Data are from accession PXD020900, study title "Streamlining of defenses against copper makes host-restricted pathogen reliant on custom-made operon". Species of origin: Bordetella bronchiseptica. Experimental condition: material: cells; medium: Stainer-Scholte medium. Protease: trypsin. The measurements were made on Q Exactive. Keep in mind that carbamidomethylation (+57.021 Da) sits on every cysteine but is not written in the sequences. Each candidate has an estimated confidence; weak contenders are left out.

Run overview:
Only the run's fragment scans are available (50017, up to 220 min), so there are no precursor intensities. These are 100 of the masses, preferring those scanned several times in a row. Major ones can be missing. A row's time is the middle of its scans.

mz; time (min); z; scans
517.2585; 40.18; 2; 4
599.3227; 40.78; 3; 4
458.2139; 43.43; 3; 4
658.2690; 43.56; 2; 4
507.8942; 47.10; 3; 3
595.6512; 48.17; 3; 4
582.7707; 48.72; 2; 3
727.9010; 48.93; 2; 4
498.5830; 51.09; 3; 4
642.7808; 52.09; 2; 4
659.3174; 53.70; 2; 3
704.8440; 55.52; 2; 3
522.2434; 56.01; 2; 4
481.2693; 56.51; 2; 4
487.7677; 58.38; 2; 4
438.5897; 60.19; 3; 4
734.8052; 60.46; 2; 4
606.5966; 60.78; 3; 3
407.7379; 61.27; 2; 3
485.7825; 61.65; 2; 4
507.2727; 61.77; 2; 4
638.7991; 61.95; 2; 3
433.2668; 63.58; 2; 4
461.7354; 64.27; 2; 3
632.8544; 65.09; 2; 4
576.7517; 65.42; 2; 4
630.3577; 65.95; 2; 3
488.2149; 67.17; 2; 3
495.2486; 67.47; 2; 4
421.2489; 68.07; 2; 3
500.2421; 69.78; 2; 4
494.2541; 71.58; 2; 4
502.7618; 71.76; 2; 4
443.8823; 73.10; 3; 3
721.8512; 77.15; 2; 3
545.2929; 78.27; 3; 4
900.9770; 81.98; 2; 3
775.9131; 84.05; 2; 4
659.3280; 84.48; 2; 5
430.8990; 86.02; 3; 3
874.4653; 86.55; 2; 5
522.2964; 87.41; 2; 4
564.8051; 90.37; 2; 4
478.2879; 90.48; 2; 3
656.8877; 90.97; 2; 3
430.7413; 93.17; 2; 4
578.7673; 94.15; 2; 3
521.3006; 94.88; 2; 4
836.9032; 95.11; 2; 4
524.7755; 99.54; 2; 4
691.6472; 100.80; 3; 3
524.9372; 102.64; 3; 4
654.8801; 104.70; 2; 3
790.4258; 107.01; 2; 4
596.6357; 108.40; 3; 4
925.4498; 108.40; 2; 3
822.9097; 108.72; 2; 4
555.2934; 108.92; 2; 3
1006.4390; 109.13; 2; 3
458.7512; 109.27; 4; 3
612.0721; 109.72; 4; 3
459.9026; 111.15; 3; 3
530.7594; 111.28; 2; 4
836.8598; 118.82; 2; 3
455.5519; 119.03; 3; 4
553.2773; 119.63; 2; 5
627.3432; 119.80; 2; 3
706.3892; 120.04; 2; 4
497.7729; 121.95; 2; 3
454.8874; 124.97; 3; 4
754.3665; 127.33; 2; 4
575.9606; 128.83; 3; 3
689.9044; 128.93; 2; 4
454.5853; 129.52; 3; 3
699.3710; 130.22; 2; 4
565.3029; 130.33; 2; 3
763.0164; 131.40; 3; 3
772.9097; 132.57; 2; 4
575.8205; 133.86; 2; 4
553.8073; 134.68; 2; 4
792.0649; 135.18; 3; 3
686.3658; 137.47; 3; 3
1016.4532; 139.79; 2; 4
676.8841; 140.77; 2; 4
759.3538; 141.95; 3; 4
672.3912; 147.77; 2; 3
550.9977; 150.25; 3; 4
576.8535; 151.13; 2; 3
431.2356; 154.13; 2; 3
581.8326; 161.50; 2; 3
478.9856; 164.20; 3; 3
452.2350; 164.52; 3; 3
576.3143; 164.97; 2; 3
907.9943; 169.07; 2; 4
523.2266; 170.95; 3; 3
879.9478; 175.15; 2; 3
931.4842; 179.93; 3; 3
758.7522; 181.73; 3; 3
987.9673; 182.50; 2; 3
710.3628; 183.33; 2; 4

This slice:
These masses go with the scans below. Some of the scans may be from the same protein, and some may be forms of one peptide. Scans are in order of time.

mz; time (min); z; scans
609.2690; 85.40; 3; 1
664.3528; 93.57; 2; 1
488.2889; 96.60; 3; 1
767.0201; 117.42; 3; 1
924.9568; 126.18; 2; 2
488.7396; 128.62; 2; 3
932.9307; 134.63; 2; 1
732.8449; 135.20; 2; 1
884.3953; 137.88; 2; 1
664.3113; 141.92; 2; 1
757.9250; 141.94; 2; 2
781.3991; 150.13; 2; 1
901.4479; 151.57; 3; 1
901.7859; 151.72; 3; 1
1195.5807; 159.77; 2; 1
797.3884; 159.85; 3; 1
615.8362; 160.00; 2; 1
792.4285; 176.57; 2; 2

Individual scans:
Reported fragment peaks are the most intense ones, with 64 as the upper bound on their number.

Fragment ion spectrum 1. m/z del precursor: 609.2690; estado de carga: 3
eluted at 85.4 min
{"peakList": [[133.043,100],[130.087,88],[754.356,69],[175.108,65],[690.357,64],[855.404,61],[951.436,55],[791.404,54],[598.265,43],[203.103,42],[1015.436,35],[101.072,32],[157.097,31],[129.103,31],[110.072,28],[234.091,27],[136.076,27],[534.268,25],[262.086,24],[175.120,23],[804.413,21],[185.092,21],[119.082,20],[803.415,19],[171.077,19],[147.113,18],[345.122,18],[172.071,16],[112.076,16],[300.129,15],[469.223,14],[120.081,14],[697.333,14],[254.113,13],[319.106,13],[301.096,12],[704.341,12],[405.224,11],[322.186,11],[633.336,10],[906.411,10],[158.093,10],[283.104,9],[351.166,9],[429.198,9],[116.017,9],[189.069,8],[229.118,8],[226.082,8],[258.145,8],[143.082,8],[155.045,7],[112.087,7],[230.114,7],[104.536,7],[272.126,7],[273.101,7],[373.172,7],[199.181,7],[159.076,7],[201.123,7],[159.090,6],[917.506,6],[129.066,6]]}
Peptide call: unidentified
Part of the spectrum fits: TTCTGVEM(ox)FR/2 at m/z 609.27, with y_1 (175.12), b_2 (203.10), y_2 (322.19), y_3 (469.22), y_4 (598.27), y_5 (697.33), y_6 (754.36), y_7 (855.40), y_8 (1015.44)

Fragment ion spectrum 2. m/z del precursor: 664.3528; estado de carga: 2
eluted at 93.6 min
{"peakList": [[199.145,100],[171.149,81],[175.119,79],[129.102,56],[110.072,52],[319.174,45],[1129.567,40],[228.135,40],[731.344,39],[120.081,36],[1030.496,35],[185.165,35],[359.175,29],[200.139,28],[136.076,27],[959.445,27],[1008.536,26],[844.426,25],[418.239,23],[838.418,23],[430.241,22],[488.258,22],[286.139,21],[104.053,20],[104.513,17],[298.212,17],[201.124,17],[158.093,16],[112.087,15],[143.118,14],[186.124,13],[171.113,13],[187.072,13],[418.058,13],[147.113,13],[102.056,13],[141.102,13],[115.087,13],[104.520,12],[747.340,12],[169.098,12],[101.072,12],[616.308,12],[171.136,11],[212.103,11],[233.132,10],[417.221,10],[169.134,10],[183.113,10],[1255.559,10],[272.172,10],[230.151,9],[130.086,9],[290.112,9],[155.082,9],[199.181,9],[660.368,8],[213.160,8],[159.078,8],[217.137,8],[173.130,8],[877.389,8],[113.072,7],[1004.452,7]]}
Peptide call: VVVADINEAGGQR
Confidence: confident, 99%
What each peak is: imm Q (101.07), imm E (102.06), imm R-NH3 (112.09), y_1-NH3 (158.09), a_2 (171.15), y_1 (175.12), b_2 (199.15), internal VAD (286.14), b_3 (298.21), y_4 (417.22), y_5 (488.26), y_7 (731.34), y_8 (844.43), y_9 (959.45), y_10 (1030.50), y_11 (1129.57)

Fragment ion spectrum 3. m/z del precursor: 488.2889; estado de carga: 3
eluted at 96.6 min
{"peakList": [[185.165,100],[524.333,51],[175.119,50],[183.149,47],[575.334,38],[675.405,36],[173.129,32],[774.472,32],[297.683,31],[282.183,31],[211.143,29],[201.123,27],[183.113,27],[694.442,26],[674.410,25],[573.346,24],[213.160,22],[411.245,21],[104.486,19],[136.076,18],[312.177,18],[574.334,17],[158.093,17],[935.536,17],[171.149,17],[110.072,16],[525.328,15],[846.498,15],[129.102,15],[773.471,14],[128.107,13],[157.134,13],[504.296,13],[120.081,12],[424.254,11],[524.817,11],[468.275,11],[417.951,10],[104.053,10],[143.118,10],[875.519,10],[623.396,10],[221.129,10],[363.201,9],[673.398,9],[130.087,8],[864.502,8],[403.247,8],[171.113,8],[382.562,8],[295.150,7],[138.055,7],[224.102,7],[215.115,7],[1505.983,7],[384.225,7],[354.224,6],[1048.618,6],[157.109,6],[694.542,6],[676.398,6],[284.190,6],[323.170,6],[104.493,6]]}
Peptide call: SGKVRPIAVTAAHR
Confidence: possible, 45%
Also possible: anything else (possible, 55%)
What each peak is: imm H (110.07), y_1-H2O (157.11), y_1-NH3 (158.09), y_1 (175.12), y_2-NH3 (295.15), y_2 (312.18), y_7++ (363.20), y_9++ (468.28), y_9 (935.54)

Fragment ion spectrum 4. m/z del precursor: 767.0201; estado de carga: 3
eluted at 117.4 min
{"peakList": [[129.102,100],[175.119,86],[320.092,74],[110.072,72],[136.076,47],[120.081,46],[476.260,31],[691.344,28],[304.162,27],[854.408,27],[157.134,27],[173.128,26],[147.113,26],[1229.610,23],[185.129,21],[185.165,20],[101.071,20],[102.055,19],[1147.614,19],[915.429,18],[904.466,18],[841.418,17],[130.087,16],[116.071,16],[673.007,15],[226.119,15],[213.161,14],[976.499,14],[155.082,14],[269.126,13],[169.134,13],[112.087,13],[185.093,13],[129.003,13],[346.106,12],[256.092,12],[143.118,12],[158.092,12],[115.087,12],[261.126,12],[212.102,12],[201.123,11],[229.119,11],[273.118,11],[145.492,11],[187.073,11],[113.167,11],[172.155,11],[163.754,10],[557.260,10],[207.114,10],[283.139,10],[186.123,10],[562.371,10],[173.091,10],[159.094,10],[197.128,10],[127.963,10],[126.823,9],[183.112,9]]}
Peptide call: no confident match

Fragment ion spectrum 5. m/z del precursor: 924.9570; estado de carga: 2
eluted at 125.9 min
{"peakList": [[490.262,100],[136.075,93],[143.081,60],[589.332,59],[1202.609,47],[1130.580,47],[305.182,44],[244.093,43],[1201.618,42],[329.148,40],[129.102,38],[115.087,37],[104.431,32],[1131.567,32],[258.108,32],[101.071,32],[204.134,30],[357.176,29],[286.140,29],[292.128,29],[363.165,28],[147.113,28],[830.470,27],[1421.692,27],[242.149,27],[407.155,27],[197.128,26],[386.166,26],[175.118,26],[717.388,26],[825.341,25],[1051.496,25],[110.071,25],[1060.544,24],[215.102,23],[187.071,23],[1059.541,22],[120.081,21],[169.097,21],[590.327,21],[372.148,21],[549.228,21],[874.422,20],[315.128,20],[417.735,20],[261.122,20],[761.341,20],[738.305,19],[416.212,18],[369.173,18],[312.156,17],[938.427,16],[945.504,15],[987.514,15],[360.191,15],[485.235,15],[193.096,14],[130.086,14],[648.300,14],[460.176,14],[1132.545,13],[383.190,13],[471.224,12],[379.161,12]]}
Peptide call: AAVDAGYAANDLQVGQTGK
Confidence: confident, 99%
What each peak is: imm Q (101.07), a_2 (115.09), y_1-H2O (129.10), y_1-NH3 (130.09), imm Y (136.08), b_2 (143.08), y_1 (147.11), internal DA (187.07), y_2 (204.13), internal VD (215.10), b_3 (242.15), internal DAG (244.09), internal AVD (286.14), internal AGY (292.13), y_3 (305.18), b_4 (357.18), internal AGYA (363.17), internal AAND (372.15), internal DAGY (407.16), y_4-NH3 (416.21), b_6 (485.24), y_5 (490.26), y_6 (589.33), b_7 (648.30), y_7 (717.39), y_8 (830.47), y_9 (945.50), y_10 (1059.54), y_10 isotope (1060.54), y_11 (1130.58), y_12 (1201.62), y_14 (1421.69)

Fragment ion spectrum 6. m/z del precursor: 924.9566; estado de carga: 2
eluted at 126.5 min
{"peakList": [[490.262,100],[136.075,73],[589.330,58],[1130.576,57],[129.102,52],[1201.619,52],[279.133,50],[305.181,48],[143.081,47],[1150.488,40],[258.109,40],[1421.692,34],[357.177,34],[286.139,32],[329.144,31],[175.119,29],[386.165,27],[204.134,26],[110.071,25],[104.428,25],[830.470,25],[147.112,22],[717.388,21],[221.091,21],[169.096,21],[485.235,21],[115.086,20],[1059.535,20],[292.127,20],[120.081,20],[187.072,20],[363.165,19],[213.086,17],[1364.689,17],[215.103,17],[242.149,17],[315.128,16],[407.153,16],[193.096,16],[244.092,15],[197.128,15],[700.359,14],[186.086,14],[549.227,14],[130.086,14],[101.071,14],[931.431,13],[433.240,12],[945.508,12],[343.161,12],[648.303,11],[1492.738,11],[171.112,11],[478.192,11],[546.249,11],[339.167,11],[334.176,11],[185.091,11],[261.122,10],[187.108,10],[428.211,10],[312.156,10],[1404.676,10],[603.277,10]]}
The same precursor as scan 5. Shared peaks include that scan's y_6, y_7, y_8, y_9, y_10, y_11, y_12 and y_14.
Peptide call: AAVDAGYAANDLQVGQTGK
Confidence: confident, 99%
What each peak is: imm Q (101.07), a_2 (115.09), y_1-H2O (129.10), y_1-NH3 (130.09), imm Y (136.08), b_2 (143.08), y_1 (147.11), internal AV (171.11), internal AN (186.09), internal DA (187.07), y_2-NH3 (187.11), internal GY-CO (193.10), y_2 (204.13), internal VD (215.10), internal GY (221.09), b_3 (242.15), internal DAG (244.09), internal AVD (286.14), internal AGY (292.13), y_3 (305.18), b_4-H2O (339.17), internal NDL (343.16), b_4 (357.18), internal AGYA (363.17), internal DAGY (407.15), b_5 (428.21), y_4 (433.24), b_6 (485.24), y_5 (490.26), y_6 (589.33), b_7 (648.30), y_7-NH3 (700.36), y_7 (717.39), y_8 (830.47), y_9 (945.51), y_10 (1059.54), y_11 (1130.58), y_12 (1201.62), y_13 (1364.69), y_14-NH3 (1404.68), y_14 (1421.69), y_15 (1492.74)

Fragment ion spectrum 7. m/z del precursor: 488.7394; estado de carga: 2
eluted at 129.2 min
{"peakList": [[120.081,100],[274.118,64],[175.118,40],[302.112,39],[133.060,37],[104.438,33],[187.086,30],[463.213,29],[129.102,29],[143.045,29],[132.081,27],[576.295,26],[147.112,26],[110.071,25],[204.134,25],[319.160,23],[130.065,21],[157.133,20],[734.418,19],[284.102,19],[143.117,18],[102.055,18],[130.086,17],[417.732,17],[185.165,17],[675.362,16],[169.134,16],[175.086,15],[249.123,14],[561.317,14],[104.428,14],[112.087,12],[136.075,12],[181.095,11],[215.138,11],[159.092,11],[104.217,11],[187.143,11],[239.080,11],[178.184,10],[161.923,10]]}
Peptide call: none found

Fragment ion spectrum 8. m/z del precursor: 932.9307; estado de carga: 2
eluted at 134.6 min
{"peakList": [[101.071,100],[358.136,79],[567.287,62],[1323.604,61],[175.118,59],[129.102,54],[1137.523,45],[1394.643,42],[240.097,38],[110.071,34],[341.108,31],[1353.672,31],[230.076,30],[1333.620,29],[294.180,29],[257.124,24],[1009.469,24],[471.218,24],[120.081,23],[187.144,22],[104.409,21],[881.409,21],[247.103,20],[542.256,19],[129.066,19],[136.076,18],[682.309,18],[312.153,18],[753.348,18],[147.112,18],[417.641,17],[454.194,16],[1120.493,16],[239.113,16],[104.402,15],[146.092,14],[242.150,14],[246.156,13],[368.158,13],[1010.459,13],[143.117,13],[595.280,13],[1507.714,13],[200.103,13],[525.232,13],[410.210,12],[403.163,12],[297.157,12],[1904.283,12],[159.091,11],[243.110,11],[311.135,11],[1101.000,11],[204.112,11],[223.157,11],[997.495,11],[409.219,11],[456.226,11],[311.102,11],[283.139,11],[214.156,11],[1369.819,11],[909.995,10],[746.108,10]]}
Peptide call: DNQLAWQQQADGTYAR
Confidence: confident, 99%
What each peak is: imm Q (101.07), imm Y (136.08), imm W (159.09), y_1 (175.12), internal QA (200.10), internal QL-CO (214.16), b_2 (230.08), internal QL (242.15), internal NQ (243.11), y_2 (246.16), internal QQ (257.12), b_3-NH3 (341.11), b_3 (358.14), y_3 (409.22), b_4-NH3 (454.19), b_4 (471.22), b_5-NH3 (525.23), b_5 (542.26), y_5 (567.29), y_6 (682.31), y_7 (753.35), y_8 (881.41), y_9 (1009.47), y_10-NH3 (1120.49), y_10 (1137.52), y_11 (1323.60), y_12 (1394.64), y_13 (1507.71)

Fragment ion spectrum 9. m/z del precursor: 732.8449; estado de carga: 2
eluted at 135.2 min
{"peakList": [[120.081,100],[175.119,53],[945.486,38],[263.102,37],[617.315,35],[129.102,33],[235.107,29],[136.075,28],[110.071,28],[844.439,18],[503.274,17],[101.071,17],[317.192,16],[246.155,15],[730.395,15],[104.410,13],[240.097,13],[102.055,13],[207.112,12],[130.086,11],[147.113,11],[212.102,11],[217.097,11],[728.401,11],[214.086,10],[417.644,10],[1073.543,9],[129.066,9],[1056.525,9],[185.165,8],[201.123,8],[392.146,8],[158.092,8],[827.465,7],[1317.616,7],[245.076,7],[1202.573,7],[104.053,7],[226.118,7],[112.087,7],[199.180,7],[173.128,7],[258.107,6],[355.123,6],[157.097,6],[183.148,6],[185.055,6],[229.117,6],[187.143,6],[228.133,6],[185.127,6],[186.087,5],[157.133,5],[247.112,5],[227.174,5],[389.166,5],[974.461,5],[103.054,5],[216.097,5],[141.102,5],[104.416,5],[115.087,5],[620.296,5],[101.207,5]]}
Peptide call: FDEQTNINWAAR
Confidence: confident, 99%
What each peak is: imm Q (101.07), imm E (102.06), imm R-NH3 (112.09), imm F (120.08), y_1-NH3 (158.09), y_1 (175.12), internal TN (216.10), internal NI (228.13), a_2 (235.11), internal EQ-H2O (240.10), internal DE (245.08), y_2 (246.16), internal EQ (258.11), b_2 (263.10), y_3 (317.19), b_3 (392.15), y_4 (503.27), y_5 (617.32), y_6 (730.40), y_7 (844.44), y_8 (945.49), y_9-NH3 (1056.53), y_9 (1073.54), y_11 (1317.62)

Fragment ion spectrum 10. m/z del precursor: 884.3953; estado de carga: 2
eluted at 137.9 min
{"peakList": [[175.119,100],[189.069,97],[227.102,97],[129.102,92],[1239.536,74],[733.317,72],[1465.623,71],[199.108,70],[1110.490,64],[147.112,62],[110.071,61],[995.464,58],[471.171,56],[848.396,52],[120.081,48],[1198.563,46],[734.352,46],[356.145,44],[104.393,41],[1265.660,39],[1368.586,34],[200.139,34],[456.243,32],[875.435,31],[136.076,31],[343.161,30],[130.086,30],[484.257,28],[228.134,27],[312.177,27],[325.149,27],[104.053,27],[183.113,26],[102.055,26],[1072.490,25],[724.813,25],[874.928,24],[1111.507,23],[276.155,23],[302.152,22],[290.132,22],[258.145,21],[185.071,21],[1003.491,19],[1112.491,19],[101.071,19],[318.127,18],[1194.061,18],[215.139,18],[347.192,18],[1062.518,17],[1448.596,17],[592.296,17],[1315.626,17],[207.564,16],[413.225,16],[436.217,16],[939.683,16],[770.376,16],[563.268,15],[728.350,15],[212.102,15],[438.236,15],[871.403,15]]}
Peptide call: no peptide assigned
Part of the spectrum fits: QVDLIHANEALSEAEK/2 at m/z 883.95, with y_1 (147.11), b_2 (228.13), y_2 (276.16), b_3 (343.16), y_3 (347.19), b_4 (456.24), y_5 (563.27), y_11 (1198.56)

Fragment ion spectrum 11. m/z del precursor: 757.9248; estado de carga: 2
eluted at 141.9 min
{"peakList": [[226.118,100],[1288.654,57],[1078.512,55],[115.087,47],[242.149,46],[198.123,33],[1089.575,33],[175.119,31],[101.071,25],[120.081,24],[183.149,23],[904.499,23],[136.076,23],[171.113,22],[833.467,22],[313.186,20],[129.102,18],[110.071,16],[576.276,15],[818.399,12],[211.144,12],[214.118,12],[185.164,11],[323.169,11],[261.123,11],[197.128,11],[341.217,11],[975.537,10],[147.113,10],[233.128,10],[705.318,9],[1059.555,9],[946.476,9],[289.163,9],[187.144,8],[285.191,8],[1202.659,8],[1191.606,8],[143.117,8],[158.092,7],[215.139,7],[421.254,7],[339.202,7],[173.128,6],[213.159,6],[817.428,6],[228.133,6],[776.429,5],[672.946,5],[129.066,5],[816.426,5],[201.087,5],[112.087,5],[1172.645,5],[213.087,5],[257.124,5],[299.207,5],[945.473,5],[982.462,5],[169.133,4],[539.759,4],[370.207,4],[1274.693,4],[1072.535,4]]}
Peptide call: VAAAINAAGGQAVFVR
Confidence: confident, 99%
What each peak is: imm Q (101.07), imm R-NH3 (112.09), imm F (120.08), a_2 (143.12), y_1-NH3 (158.09), b_2 (171.11), y_1 (175.12), internal AAA (214.12), b_3 (242.15), internal NAA (257.12), a_4 (285.19), b_4 (313.19), internal AAIN (370.21), y_3 (421.25), y_8-NH3 (816.43), y_8 (833.47), y_9 (904.50), y_10 (975.54), y_11 (1089.58), y_12 (1202.66)

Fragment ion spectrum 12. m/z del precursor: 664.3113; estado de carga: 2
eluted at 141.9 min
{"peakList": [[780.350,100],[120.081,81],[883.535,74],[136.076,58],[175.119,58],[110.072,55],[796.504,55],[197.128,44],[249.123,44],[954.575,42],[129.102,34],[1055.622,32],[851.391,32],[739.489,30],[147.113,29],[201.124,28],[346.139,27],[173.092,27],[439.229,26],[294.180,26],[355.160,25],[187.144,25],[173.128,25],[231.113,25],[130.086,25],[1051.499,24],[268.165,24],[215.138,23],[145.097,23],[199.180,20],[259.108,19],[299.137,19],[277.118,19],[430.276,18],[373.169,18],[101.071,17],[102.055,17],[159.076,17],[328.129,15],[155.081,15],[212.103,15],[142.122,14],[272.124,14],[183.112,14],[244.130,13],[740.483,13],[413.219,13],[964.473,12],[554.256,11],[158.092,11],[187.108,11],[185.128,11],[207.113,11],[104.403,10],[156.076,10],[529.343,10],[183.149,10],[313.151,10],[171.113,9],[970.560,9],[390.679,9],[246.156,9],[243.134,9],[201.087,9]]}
Peptide call: EFSLAPEDTYR
Confidence: confident, 99%
What each peak is: a_1 (102.06), imm F (120.08), imm Y (136.08), y_1-NH3 (158.09), y_1 (175.12), a_2 (249.12), b_2-H2O (259.11), b_2 (277.12), b_3-H2O (346.14), y_6++ (390.68), y_3 (439.23), y_4 (554.26), y_6 (780.35), y_7 (851.39), y_8 (964.47), y_9 (1051.50)

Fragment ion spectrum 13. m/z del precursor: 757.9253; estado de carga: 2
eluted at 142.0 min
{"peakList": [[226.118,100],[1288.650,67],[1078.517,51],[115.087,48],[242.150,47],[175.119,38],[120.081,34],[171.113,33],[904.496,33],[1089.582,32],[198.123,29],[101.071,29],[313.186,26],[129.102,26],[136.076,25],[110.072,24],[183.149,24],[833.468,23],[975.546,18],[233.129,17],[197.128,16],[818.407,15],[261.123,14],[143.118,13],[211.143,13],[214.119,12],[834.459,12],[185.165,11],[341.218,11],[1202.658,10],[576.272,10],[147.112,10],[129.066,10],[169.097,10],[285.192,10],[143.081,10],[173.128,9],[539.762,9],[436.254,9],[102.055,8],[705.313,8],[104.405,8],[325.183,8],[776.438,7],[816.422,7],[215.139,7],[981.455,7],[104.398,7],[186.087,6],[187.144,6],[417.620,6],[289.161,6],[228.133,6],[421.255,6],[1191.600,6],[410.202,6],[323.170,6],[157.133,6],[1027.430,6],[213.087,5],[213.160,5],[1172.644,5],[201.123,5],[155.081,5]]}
The same precursor as scan 11 and at about the same time. The peaks in common include that scan's b_4, y_1, y_3, y_8, y_9, y_10, y_11 and y_12.
Peptide call: VAAAINAAGGQAVFVR
Confidence: confident, 99%
What each peak is: imm Q (101.07), imm F (120.08), a_2 (143.12), b_2 (171.11), y_1 (175.12), internal AGG (186.09), internal AAA (214.12), b_3 (242.15), a_4 (285.19), b_4 (313.19), y_3 (421.26), y_7 (776.44), y_8-NH3 (816.42), y_8 (833.47), y_9 (904.50), y_10 (975.55), y_11 (1089.58), y_12 (1202.66)

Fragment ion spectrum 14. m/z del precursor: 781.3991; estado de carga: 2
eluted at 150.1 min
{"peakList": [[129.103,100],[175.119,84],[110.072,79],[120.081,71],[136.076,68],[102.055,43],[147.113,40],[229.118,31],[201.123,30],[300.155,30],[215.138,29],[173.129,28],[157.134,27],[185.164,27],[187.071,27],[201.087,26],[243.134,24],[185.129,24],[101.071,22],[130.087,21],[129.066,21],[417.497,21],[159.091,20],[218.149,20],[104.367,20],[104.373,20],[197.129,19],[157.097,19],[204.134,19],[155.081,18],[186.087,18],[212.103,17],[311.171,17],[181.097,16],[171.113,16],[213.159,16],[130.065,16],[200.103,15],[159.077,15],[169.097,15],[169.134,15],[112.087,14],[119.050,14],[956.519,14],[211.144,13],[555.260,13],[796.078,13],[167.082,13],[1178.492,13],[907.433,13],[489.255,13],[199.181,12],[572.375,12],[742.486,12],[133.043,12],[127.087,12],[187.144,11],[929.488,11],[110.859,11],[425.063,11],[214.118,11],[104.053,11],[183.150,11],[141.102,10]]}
Peptide call: unassigned

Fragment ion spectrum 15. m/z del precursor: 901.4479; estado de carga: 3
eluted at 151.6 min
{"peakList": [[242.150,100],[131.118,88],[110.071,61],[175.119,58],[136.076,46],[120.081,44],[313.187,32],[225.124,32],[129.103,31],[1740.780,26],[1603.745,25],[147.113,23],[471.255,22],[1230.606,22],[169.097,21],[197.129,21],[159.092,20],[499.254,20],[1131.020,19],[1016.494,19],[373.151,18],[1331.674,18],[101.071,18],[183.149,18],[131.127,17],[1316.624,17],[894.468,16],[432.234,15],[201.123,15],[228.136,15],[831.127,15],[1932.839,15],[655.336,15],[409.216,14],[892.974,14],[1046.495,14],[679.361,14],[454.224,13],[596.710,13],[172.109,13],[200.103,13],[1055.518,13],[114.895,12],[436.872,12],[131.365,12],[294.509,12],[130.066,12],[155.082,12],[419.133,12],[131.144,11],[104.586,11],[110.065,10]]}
Peptide call: LQAEGIVLHHASEWNAQQQEWAR via the M+1 peak
Confidence: probable, 90%
What each peak is: imm Q (101.07), imm H (110.07), imm W (159.09), y_1 (175.12), b_2-NH3 (225.12), b_2 (242.15), b_3 (313.19), y_3 (432.23), a_5 (471.26), b_5 (499.25), y_8 (1016.49), y_21++ (1230.61), y_10 (1316.62), y_13 (1603.75), y_14 (1740.78)

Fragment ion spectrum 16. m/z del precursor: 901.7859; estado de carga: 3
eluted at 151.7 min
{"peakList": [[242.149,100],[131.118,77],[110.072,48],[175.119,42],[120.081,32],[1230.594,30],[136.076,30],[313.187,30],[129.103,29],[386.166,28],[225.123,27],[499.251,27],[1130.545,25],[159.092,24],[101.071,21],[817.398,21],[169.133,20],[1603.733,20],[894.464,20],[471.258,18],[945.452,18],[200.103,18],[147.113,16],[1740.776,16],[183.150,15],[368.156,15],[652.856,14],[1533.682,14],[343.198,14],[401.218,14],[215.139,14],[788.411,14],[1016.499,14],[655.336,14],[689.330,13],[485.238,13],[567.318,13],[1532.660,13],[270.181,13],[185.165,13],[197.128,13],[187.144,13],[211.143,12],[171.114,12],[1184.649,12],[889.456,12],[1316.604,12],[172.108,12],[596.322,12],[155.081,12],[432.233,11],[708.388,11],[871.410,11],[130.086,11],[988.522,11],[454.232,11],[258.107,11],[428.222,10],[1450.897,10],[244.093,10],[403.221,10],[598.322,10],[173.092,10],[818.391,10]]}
Peptide call: LQAEGIVLHHASEWNAQQQEWAR via the M+2 peak
Confidence: confident, 99%
What each peak is: imm Q (101.07), imm H (110.07), imm W (159.09), internal GI (171.11), internal QA-CO (172.11), y_1 (175.12), internal QA (200.10), b_2-NH3 (225.12), b_2 (242.15), internal QE (258.11), internal GIV (270.18), b_3 (313.19), internal QQE-H2O (368.16), internal QQE (386.17), y_3 (432.23), a_5 (471.26), b_5 (499.25), y_5 (689.33), y_6 (817.40), y_7 (945.45), y_8 (1016.50), y_9 (1130.55), y_21++ (1230.59), y_10 (1316.60), y_12 (1532.66), y_13 (1603.73), y_14 (1740.78)

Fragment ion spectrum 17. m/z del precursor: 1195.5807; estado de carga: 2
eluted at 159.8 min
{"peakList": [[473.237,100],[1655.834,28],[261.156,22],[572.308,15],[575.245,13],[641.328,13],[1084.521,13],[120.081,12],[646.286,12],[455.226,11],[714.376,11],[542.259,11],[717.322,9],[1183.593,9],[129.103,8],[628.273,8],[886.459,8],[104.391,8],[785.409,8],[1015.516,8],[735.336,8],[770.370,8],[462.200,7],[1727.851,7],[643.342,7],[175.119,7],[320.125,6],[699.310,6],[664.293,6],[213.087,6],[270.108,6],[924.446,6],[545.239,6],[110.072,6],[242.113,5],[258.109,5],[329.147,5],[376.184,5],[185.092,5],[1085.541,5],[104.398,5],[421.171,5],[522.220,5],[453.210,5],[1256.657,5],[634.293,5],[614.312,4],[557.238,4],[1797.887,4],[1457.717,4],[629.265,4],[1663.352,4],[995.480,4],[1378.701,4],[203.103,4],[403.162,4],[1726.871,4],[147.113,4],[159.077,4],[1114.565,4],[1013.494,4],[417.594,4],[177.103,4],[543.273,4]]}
Peptide call: TTGFDAAAPTGGSAAVETAAAVPDGGK
Confidence: confident, 99%
What each peak is: imm F (120.08), y_1-H2O (129.10), y_1 (147.11), internal TG (159.08), b_2-H2O (185.09), b_2 (203.10), internal PD (213.09), b_3-H2O (242.11), internal DAA (258.11), y_3 (261.16), internal PDG (270.11), internal GFD (320.13), internal DAAA (329.15), y_4 (376.18), internal TGFD (421.17), y_5-H2O (455.23), y_5 (473.24), b_5 (522.22), y_6 (572.31), b_6-H2O (575.25), y_7 (643.34), b_7-H2O (646.29), b_7 (664.29), y_8 (714.38), b_8-H2O (717.32), b_8 (735.34), y_9 (785.41), y_10 (886.46), y_11 (1015.52), y_25-H2O++ (1085.54), y_12 (1114.57), y_14 (1256.66), y_17 (1457.72), y_19 (1655.83), y_20 (1726.87), y_21 (1797.89)

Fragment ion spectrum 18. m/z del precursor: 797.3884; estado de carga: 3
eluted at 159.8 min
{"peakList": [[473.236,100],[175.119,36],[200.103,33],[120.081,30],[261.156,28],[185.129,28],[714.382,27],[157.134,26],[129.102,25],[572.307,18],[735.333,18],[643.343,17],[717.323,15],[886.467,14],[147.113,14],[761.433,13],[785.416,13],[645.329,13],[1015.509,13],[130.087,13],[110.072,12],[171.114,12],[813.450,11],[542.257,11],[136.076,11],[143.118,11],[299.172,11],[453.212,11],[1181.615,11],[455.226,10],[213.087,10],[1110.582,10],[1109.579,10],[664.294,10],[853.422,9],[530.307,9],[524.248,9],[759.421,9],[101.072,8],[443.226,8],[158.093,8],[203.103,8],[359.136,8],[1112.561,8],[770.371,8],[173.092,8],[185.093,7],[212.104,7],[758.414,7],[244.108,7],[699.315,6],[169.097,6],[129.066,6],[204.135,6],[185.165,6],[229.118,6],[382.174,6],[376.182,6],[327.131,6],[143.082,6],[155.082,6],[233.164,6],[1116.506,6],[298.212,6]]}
Same neutral mass as scan 17, at another charge and at about the same time. Recurring here: that scan's y_4, y_5, y_6, y_7, y_8, y_9, y_10 and y_11.
Peptide call: TTGFDAAAPTGGSAAVETAAAVPDGGK
Confidence: confident, 99%
What each peak is: imm F (120.08), y_1-H2O (129.10), y_1-NH3 (130.09), internal AA (143.08), internal AV-CO (143.12), y_1 (147.11), internal TA-H2O (155.08), internal AP (169.10), internal AV (171.11), internal TA (173.09), b_2-H2O (185.09), b_2 (203.10), y_2 (204.14), internal PD (213.09), internal VE (229.12), y_3 (261.16), internal PDGG (327.13), y_4 (376.18), y_5-H2O (455.23), y_5 (473.24), y_6 (572.31), y_7 (643.34), b_7 (664.29), y_8 (714.38), b_8-H2O (717.32), b_8 (735.33), y_9 (785.42), y_10 (886.47), y_11 (1015.51), b_13-H2O (1116.51)

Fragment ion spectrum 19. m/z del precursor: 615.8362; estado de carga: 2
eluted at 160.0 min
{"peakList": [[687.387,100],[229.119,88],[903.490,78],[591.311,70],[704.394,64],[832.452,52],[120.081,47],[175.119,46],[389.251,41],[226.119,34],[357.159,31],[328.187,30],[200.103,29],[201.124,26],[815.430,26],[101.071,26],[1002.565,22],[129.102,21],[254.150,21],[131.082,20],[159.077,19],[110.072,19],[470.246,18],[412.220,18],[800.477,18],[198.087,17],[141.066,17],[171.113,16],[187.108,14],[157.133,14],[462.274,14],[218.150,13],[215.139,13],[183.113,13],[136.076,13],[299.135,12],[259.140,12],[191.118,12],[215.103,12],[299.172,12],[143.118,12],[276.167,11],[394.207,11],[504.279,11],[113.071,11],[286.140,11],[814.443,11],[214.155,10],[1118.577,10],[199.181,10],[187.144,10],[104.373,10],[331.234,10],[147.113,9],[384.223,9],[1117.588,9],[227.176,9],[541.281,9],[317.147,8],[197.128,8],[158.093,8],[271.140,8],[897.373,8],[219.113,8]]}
Peptide call: LDVAQISDITR
Confidence: confident, 99%
What each peak is: imm Q (101.07), internal VA-CO (143.12), y_1-NH3 (158.09), internal VA (171.11), y_1 (175.12), internal DV-CO (187.11), internal IT-CO (187.14), internal IT-H2O (197.13), internal AQ (200.10), a_2 (201.12), internal DV (215.10), internal IT (215.14), b_2 (229.12), y_2-NH3 (259.14), y_2 (276.17), internal DVA (286.14), internal VAQ (299.17), b_3 (328.19), y_3 (389.25), y_4 (504.28), y_5 (591.31), y_6 (704.39), y_7-H2O (814.44), y_7-NH3 (815.43), y_7 (832.45), y_8 (903.49), y_9 (1002.57), y_10 (1117.59)
Probably mixed in: GTGTLIPQMLAK/2 at m/z 615.35, with y_1 (147.11), b_2 (159.08), y_2 (218.15), b_4 (317.15), y_3 (331.23), y_4 (462.27), y_6 (687.39), y_7 (800.48)

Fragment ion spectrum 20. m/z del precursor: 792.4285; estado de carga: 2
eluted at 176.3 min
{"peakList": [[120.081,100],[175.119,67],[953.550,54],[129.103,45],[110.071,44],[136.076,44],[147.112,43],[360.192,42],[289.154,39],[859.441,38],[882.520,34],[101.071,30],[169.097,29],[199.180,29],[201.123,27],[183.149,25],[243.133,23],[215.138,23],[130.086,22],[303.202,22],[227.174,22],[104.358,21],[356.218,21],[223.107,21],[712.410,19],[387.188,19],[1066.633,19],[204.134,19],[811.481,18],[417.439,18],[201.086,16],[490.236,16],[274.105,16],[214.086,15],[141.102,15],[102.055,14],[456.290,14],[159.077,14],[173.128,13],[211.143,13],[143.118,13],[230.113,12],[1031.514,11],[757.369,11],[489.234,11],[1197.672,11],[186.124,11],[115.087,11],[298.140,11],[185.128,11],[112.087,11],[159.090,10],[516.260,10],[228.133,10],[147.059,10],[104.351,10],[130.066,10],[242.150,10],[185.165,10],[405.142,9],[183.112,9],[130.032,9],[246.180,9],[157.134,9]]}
Peptide call: LSADMIAAVQQPAIR
Confidence: confident, 99%
What each peak is: imm Q (101.07), imm R-NH3 (112.09), a_2 (173.13), y_1 (175.12), b_2-H2O (183.11), b_2 (201.12), internal AAV (242.15), internal SAD (274.11), b_4 (387.19), internal SADM (405.14), y_4 (456.29), y_6 (712.41), y_7 (811.48), y_8 (882.52), y_9 (953.55), y_10 (1066.63), y_11 (1197.67)

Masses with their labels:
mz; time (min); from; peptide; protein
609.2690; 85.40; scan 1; unlabelled; -
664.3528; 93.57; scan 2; VVVADINEAGGQR; KR domain protein (A0ABR4RGQ9)
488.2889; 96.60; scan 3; SGKVRPIAVTAAHR (only a guess); Tripartite tricarboxylate transporter family receptor (A0ABR4RE19), if the peptide is right
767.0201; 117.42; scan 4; unlabelled; -
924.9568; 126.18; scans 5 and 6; AAVDAGYAANDLQVGQTGK; etfA
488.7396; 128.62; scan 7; unlabelled; -
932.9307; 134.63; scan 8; DNQLAWQQQADGTYAR; ppk1
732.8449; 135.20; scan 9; FDEQTNINWAAR; ppk1
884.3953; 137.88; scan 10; unlabelled; -
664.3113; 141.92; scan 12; EFSLAPEDTYR; ppk1
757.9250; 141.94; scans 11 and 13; VAAAINAAGGQAVFVR; KR domain protein (A0ABR4RGQ9)
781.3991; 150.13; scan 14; unlabelled; -
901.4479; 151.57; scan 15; LQAEGIVLHHASEWNAQQQEWAR via the M+1 peak; ppk1
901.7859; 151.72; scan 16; LQAEGIVLHHASEWNAQQQEWAR via the M+2 peak; ppk1
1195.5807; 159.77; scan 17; TTGFDAAAPTGGSAAVETAAAVPDGGK; etfA
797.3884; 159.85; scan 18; TTGFDAAAPTGGSAAVETAAAVPDGGK; etfA
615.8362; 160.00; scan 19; LDVAQISDITR; etfA
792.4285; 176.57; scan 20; LSADMIAAVQQPAIR; Tripartite tricarboxylate transporter family receptor (A0ABR4RE19)

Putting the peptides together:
- Scans 2, 11 and 13: 2 peptides of KR domain protein (L490_4798, A0ABR4RGQ9). These scans cover residues 32-60 of its 252 residues.
- Scans 5, 6, 17, 18 and 19: 3 peptides of Electron transfer flavoprotein subunit alpha (etfA, A0A0H3LHL0). These scans cover residues 108-118, 151-177 and 232-250 of its 312 residues.
- Scans 8, 9, 12, 15 and 16: 4 peptides of Polyphosphate kinase (ppk1, A0ABR4R8B0). These scans cover residues 109-131, 285-295, 414-425 and 656-671 of its 693 residues.